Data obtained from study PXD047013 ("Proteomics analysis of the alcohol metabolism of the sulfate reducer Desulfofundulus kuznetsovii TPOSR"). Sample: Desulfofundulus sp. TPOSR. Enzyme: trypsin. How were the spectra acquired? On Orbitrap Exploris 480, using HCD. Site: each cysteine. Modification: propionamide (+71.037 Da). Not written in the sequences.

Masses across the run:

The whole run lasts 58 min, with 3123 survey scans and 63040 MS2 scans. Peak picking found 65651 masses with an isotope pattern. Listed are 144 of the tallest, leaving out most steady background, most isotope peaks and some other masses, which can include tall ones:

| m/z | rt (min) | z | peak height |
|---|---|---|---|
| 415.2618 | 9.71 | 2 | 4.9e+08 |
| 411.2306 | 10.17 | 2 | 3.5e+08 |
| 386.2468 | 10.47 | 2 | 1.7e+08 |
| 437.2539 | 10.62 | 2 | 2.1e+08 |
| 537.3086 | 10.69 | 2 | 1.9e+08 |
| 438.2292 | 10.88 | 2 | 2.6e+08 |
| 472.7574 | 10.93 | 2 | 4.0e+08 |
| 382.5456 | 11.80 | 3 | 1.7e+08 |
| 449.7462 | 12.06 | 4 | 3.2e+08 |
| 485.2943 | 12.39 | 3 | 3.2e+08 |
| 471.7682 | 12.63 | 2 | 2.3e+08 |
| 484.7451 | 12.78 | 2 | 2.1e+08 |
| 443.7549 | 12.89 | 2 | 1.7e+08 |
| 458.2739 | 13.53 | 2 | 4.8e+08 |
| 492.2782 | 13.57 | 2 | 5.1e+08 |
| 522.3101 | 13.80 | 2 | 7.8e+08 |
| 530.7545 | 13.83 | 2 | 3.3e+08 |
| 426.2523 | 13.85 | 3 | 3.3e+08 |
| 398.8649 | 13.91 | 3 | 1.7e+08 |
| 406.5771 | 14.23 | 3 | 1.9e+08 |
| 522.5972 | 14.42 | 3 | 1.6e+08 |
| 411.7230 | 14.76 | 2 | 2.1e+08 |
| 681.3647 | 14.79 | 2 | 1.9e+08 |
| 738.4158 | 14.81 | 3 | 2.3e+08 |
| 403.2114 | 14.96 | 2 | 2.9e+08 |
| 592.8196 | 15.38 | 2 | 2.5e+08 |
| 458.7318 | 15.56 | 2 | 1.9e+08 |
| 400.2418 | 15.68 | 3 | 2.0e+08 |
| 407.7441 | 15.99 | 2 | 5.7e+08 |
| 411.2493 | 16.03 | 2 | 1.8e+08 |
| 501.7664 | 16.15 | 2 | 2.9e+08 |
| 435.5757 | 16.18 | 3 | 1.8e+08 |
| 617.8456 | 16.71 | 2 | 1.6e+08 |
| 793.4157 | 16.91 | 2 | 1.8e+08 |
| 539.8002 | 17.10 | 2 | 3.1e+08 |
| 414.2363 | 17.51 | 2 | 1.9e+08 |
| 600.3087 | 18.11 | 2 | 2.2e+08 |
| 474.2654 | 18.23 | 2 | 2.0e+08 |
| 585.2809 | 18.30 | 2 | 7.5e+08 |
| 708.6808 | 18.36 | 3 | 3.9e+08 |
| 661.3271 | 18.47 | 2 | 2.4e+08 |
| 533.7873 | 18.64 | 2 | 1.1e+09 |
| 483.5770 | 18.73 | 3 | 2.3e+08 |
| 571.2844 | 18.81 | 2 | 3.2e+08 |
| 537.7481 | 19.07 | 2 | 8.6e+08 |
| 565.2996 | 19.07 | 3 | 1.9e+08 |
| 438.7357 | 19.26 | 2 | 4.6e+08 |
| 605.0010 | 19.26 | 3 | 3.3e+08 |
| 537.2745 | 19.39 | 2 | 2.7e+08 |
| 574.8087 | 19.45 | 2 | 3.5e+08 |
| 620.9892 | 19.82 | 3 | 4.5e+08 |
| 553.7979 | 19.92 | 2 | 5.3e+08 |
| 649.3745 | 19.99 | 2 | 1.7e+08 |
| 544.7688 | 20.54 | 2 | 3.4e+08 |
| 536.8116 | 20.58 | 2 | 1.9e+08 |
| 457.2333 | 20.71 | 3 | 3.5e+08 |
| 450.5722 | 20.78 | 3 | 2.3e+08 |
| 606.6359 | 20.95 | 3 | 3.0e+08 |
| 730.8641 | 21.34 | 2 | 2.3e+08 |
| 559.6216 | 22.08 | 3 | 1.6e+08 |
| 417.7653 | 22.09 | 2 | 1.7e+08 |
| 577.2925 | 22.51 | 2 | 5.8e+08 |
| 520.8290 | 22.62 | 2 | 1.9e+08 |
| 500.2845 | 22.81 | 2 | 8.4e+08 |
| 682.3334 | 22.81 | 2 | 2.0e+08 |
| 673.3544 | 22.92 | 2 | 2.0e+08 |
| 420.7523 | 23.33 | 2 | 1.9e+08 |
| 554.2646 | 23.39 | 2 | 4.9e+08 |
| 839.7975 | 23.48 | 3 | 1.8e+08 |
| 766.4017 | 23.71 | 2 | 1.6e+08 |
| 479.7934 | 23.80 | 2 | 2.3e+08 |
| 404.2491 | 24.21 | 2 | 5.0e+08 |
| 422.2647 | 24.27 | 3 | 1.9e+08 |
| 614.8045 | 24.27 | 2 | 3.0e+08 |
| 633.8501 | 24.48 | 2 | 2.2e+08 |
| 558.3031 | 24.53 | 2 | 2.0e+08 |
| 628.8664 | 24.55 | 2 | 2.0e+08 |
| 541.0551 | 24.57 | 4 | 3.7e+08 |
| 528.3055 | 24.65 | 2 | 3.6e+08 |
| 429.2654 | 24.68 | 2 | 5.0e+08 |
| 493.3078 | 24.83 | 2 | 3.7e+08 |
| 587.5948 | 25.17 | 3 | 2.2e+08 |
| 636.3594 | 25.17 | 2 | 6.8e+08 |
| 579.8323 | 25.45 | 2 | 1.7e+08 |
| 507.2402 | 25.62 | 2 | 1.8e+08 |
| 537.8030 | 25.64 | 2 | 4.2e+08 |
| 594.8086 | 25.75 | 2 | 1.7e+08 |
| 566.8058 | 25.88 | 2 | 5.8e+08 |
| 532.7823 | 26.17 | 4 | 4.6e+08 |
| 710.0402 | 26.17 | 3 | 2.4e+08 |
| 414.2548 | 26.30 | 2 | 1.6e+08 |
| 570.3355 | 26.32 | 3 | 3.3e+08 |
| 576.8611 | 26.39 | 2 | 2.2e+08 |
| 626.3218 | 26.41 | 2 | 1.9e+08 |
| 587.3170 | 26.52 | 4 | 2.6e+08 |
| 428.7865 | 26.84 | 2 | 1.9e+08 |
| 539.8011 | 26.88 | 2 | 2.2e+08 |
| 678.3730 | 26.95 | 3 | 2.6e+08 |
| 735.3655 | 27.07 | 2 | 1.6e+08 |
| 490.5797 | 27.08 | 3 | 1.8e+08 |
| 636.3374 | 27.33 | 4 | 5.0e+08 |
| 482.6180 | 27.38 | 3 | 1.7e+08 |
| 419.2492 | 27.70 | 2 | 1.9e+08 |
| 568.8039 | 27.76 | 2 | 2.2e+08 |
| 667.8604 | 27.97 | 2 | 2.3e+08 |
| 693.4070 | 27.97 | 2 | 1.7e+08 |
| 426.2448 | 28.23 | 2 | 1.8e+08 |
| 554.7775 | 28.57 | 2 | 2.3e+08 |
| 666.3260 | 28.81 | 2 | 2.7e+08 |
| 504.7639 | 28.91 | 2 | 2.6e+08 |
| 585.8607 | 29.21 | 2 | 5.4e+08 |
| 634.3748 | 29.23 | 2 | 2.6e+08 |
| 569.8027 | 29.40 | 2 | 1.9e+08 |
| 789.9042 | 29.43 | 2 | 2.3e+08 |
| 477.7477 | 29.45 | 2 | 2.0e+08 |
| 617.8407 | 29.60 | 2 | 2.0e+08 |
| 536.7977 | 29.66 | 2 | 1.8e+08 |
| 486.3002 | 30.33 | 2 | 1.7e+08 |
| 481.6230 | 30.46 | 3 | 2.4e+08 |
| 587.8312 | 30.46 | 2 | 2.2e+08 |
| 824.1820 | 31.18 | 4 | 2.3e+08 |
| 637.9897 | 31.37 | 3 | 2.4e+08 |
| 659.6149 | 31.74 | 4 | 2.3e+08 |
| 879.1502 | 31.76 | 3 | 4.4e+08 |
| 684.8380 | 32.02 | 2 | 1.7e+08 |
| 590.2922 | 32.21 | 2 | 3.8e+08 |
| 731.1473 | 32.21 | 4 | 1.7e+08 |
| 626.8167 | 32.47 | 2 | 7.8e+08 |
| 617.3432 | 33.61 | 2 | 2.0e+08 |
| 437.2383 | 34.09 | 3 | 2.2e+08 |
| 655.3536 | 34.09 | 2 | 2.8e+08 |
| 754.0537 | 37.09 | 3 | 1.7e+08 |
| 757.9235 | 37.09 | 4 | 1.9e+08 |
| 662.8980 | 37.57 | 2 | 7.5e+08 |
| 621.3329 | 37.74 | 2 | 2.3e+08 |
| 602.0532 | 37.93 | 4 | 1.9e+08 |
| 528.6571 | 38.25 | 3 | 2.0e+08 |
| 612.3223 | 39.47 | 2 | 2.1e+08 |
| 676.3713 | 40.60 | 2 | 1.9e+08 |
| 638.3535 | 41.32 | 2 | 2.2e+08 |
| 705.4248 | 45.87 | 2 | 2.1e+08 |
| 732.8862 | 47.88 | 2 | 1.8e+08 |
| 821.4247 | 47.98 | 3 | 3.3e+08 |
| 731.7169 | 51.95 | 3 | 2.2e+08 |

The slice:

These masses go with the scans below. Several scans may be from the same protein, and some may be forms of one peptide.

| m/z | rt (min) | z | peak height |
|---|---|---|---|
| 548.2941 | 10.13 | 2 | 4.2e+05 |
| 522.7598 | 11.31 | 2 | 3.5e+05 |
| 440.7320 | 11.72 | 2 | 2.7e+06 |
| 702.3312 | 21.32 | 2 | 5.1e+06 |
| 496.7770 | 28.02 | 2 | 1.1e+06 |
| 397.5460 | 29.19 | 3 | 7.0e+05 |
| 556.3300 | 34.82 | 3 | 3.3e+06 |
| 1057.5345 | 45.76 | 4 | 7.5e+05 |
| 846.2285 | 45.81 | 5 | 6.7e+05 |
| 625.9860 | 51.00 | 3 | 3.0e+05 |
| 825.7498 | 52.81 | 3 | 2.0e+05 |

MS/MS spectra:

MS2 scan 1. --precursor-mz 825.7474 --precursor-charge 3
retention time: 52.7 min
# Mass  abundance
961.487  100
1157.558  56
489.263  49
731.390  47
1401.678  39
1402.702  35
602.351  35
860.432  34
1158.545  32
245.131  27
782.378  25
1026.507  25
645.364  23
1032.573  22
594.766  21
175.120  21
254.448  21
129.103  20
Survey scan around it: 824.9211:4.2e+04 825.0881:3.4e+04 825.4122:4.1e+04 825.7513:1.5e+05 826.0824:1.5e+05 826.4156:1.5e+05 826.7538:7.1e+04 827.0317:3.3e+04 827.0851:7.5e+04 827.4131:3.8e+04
Peptide: GTMELLHPFMPFITEEIWQR
How sure: 99%
Peak identities:
961.487: y7
1157.558: b10
489.263: y3
731.390: y5
1401.678: b12
602.351: y4
860.432: y6
245.131: y3²⁺
782.378: b7
1026.507: b9
175.120: y1

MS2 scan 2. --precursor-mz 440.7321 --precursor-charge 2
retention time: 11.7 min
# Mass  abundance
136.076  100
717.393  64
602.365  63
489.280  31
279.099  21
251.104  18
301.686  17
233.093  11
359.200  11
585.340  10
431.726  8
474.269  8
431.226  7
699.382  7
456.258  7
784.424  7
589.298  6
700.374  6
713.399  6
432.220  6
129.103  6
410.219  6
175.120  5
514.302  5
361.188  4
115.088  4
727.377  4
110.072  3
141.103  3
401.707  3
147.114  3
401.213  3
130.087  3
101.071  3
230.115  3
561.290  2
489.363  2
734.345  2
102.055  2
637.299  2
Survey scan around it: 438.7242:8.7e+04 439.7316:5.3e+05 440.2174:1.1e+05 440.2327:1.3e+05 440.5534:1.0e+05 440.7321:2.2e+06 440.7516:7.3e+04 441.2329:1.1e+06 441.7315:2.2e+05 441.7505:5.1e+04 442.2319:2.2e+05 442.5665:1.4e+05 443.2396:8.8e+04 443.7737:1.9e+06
Peptide: YDLGREK
How sure: 90%
Peak identities:
136.076: Imm-Y
717.393: y6
602.365: y5
489.280: y4
279.099: b2
251.104: a2
301.686: y5²⁺
359.200: y6²⁺
585.340: y5-NH3
431.726: precursor-H2O²⁺
699.382: y6-H2O
456.258: internal LGRE
432.220: precursor-NH3²⁺
129.103: y1-H2O
147.114: y1
130.087: y1-NH3
734.345: b6
102.055: Imm-E

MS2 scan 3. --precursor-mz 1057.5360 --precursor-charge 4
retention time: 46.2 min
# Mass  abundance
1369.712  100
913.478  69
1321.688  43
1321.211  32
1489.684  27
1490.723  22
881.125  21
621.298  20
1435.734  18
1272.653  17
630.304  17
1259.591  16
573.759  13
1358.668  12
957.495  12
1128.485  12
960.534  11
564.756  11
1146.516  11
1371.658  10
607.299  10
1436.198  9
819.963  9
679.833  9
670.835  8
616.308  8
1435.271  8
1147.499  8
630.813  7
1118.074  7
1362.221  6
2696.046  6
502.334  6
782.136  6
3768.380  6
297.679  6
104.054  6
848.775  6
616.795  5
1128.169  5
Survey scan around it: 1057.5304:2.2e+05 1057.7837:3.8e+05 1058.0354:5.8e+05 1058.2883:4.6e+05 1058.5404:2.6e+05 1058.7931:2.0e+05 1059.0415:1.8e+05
Peptide: AEVDDREPFSIVMPPPNVTGQLHMGHALDNTLQDILTR
How sure: 60%
Peak identities:
1369.712: y25²⁺
913.478: y25³⁺
1489.684: b13
881.125: y24³⁺
621.298: b11-H2O²⁺
1272.653: y23²⁺
630.304: b11²⁺
1259.591: b11
573.759: b10²⁺
1358.668: b12
1128.485: b10-H2O
564.756: b10-H2O²⁺
1146.516: b10
679.833: b12²⁺
670.835: b12-H2O²⁺
502.334: y4
104.054: Imm-M
848.775: y23³⁺

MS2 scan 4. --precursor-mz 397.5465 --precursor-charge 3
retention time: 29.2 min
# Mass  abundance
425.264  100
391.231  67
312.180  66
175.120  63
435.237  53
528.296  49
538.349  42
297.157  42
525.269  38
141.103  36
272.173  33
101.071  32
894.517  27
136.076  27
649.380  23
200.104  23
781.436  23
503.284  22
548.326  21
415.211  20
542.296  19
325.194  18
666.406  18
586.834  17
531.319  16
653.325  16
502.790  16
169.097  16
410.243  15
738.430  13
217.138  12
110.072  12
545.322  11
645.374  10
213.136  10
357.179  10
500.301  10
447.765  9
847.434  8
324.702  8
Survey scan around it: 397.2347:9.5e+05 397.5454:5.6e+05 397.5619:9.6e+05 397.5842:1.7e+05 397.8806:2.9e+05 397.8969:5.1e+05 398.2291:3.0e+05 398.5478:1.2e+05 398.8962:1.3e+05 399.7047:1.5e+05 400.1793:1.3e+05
Peptide: MIVSGLHFMR
How sure: 60%
Peak identities:
175.120: y1
415.211: y7-H2O²⁺
217.138: a2
110.072: Imm-H
847.434: y7

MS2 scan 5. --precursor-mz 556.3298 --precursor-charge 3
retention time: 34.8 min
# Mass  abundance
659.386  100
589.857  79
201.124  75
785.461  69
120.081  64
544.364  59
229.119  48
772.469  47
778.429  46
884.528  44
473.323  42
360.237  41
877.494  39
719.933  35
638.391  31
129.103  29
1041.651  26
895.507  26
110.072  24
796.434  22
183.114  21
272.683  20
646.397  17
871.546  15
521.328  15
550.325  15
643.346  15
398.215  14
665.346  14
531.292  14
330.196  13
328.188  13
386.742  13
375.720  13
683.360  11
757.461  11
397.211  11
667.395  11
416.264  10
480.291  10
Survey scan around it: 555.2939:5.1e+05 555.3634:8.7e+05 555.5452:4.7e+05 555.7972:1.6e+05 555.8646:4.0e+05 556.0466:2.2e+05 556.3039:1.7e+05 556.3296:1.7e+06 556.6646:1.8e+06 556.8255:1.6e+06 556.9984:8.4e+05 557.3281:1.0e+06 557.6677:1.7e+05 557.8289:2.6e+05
Peptide: EVFIHGLVLDALGRK
How sure: 99%
Peak identities:
659.386: y6
589.857: y11²⁺
201.124: a2
120.081: Imm-F
544.364: y5
229.119: b2
772.469: y7
778.429: b7-H2O
473.323: y4
360.237: y3
877.494: b8-H2O
719.933: y13²⁺
129.103: y1-H2O
1041.651: y10
895.507: b8
110.072: Imm-H
796.434: b7
272.683: y5²⁺
646.397: y12²⁺
871.546: y8
521.328: y10²⁺
550.325: precursor-H2O³⁺
665.346: b6-H2O
330.196: y6²⁺
328.188: internal VLD
386.742: y7²⁺
683.360: b6
480.291: y13³⁺

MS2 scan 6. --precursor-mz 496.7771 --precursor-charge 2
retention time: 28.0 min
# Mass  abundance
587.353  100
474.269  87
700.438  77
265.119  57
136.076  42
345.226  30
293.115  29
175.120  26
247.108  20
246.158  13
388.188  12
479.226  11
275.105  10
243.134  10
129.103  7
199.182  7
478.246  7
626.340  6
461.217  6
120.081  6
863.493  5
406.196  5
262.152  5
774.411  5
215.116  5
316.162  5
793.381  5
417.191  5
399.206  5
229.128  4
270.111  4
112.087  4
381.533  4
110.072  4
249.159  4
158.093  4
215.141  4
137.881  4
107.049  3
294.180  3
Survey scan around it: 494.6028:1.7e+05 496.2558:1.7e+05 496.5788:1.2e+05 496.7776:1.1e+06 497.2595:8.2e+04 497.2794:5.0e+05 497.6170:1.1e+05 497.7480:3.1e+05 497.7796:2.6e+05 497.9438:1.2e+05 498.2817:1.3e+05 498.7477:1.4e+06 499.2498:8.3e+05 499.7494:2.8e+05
Peptide: EYLLEVAR
How sure: 99%
Peak identities:
587.353: y5
474.269: y4
700.438: y6
265.119: a2
136.076: Imm-Y
345.226: y3
293.115: b2
175.120: y1
246.158: y2
388.188: b3-H2O
275.105: b2-H2O
243.134: internal LE
863.493: y7
406.196: b3
229.128: y2-NH3
112.087: Imm-R-NH3
158.093: y1-NH3
215.141: internal LE-CO
294.180: y5²⁺

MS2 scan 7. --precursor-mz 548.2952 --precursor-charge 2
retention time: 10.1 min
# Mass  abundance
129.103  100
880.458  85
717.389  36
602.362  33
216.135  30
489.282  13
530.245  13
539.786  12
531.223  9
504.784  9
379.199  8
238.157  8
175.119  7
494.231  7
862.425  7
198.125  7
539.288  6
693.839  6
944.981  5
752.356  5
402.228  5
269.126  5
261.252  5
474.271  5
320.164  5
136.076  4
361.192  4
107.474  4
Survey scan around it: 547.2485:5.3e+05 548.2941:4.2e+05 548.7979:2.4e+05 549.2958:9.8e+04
Against scan 2, the neutral mass is about 215.13 Da heavier. Shared peaks include scan 2's y4, y5 and y6. Moved by the same mass: that scan's b2 to 494.231 (b4 here).
Peptide: SKYDLGREK
How sure: 99%
Peak identities:
129.103: y1-H2O
880.458: y7
717.389: y6
602.362: y5
216.135: b2
489.282: y4
539.786: precursor-NH3²⁺
504.784: y8²⁺
379.199: b3
494.231: b4
862.425: y7-H2O
198.125: b2-H2O
539.288: precursor-H2O²⁺
136.076: Imm-Y
361.192: b3-H2O

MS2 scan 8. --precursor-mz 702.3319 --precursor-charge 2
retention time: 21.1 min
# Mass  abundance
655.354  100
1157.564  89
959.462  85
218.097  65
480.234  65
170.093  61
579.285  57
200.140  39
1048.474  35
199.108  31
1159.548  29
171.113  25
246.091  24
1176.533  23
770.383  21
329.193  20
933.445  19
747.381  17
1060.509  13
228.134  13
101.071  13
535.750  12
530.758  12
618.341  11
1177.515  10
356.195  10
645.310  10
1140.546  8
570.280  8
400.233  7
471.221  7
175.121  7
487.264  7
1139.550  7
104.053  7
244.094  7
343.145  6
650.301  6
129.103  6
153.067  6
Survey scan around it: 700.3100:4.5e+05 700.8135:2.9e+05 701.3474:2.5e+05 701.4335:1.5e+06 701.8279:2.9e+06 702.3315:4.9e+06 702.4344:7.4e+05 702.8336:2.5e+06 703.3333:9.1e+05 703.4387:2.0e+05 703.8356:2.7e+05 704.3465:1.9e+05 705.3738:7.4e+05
Peptide: NLQDYDPASAPGR
How sure: 99%
Peak identities:
655.354: y7
200.140: a2
1048.474: y10
1176.533: y11
770.383: y8
329.193: y3
933.445: y9
228.134: b2
101.071: Imm-Q
356.195: b3
645.310: y12²⁺
400.233: y4
471.221: b4
175.121: y1
487.264: y5

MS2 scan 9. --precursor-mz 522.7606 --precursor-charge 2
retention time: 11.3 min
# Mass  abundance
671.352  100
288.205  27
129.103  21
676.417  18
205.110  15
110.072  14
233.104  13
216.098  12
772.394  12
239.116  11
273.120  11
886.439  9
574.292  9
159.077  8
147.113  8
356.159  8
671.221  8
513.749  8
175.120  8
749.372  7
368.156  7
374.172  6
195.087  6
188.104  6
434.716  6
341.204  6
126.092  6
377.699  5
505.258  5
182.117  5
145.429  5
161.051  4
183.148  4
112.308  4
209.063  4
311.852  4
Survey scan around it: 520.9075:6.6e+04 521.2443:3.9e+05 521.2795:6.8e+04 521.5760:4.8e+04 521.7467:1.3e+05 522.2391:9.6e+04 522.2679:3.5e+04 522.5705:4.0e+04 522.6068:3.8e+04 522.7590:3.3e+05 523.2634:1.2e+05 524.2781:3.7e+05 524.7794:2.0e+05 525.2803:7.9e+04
Peptide: TGNTPGNDLR
How sure: 99%
Peak identities:
671.352: y6
288.205: y2
216.098: internal NT
772.394: y7
273.120: b3
886.439: y8
574.292: y5
159.077: b2
356.159: b4-H2O
513.749: precursor-H2O²⁺
175.120: y1
374.172: b4
188.104: internal NT-CO
434.716: y8-H2O²⁺
377.699: y7-H2O²⁺

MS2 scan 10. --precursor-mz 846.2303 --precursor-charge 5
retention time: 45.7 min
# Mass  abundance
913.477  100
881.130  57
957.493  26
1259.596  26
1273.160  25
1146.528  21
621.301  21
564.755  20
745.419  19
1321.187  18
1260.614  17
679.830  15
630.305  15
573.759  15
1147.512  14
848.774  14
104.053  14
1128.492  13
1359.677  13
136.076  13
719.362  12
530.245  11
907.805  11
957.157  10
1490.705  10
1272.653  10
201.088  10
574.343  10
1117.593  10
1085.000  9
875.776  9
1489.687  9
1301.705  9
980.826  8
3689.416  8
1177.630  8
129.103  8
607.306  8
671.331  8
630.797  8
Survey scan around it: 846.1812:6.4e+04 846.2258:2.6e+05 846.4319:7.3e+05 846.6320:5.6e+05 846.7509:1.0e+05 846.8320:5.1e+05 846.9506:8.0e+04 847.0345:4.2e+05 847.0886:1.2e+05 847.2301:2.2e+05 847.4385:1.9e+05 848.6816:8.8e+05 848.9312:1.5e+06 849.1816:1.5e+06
Peptide: AEVDDREPFSIVMPPPNVTGQLHMGHALDNTLQDILTR
How sure: 90%
Peak identities:
913.477: y25³⁺
881.130: y24³⁺
957.493: y26³⁺ 13C
1259.596: b11
1273.160: y23²⁺ 13C
1146.528: b10
621.301: b11-H2O²⁺
564.755: b10-H2O²⁺
745.419: y6
1321.187: y24²⁺
679.830: b12²⁺
630.305: b11²⁺
573.759: b10²⁺
848.774: y23³⁺
104.053: Imm-M
1128.492: b10-H2O
1359.677: b25²⁺
530.245: b9²⁺
957.157: y26³⁺
1272.653: y23²⁺
201.088: b2
1117.593: y20²⁺
1489.687: b13
1301.705: y11
671.331: b12-NH3²⁺

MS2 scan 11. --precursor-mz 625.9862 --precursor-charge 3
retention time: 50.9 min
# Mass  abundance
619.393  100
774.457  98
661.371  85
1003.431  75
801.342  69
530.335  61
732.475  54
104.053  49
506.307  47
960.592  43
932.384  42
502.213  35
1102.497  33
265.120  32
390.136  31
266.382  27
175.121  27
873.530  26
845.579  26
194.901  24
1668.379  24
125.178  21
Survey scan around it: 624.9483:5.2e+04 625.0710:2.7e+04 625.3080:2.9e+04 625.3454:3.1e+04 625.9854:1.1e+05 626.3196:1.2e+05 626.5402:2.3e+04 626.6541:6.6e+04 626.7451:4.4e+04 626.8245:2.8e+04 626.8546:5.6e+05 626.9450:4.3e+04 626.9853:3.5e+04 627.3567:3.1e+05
Peptide: DERAEAEMAVLME[Methyl]VIR
How sure: 40%
Peak identities:
774.457: y6
661.371: y5
1003.431: b9
801.342: b7
530.335: y4
104.053: Imm-M
932.384: b8
502.213: b9²⁺
1102.497: b10
175.121: y1
873.530: y7

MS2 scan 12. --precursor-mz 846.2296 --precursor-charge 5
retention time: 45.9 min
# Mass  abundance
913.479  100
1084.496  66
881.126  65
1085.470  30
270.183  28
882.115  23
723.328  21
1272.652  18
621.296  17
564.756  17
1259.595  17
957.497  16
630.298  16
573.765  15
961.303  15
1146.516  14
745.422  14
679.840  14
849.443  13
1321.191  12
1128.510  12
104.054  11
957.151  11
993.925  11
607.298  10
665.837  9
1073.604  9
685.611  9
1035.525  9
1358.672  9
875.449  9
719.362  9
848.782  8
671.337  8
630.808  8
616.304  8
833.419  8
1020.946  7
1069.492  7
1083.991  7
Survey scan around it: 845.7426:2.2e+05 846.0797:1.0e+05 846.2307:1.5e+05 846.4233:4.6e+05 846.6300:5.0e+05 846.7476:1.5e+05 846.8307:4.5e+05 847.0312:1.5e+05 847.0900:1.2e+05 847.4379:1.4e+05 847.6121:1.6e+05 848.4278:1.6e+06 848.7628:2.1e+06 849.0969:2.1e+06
The same precursor as scan 10 and at about the same time. Shared peaks include that scan's b12²⁺, y6, y23²⁺, y23³⁺, y24²⁺, y24³⁺, y25³⁺ and y26³⁺.
Peptide: AEVDDREPFSIVMPPPNVTGQLHMGHALDNTLQDILTR
How sure: 60%
Peak identities:
913.479: y25³⁺
881.126: y24³⁺
1272.652: y23²⁺
621.296: b11-H2O²⁺
564.756: b10-H2O²⁺
1259.595: b11
630.298: b11²⁺
573.765: b10²⁺
1146.516: b10
745.422: y6
679.840: b12²⁺
849.443: y15²⁺
1321.191: y24²⁺
1128.510: b10-H2O
104.054: Imm-M
957.151: y26³⁺
1073.604: y9
1358.672: b12
848.782: y23³⁺
671.337: b12-NH3²⁺
833.419: b15-H2O²⁺

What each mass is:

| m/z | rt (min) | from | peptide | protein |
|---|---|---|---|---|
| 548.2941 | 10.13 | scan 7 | SKYDLGREK | valS |
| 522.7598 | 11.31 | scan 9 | TGNTPGNDLR | valS |
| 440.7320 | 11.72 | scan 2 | YDLGREK | valS |
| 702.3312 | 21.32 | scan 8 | NLQDYDPASAPGR | valS |
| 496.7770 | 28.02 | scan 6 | EYLLEVAR | Sensor_kinase_SpoOB-type, alpha-helical domain (A0A1M6FIA0) |
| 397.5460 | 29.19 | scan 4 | MIVSGLHFMR (uncertain) | valS, if the peptide is right |
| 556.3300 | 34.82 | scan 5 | EVFIHGLVLDALGRK | valS |
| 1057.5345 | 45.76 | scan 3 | AEVDDREPFSIVMPPPNVTGQLHMGHALDNTLQDILTR (uncertain) | valS, if the peptide is right |
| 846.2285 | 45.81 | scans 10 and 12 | AEVDDREPFSIVMPPPNVTGQLHMGHALDNTLQDILTR | valS |
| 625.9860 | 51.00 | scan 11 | DERAEAEMAVLME[Methyl]VIR (only a guess) | valS, if the peptide is right |
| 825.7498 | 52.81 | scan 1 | GTMELLHPFMPFITEEIWQR | valS |

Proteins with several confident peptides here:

- Scans 1, 2, 5, 7, 8, 9 and 10: 7 peptides of Valine--tRNA ligase (valS, A0A1M6FKP0, Desulfofundulus thermosubterraneus). These scans cover residues 31-68, 104-112, 511-525, 554-563, 589-601 and 680-699 of its 881 residues. Scans 3, 4, 11 and 12 may belong here too.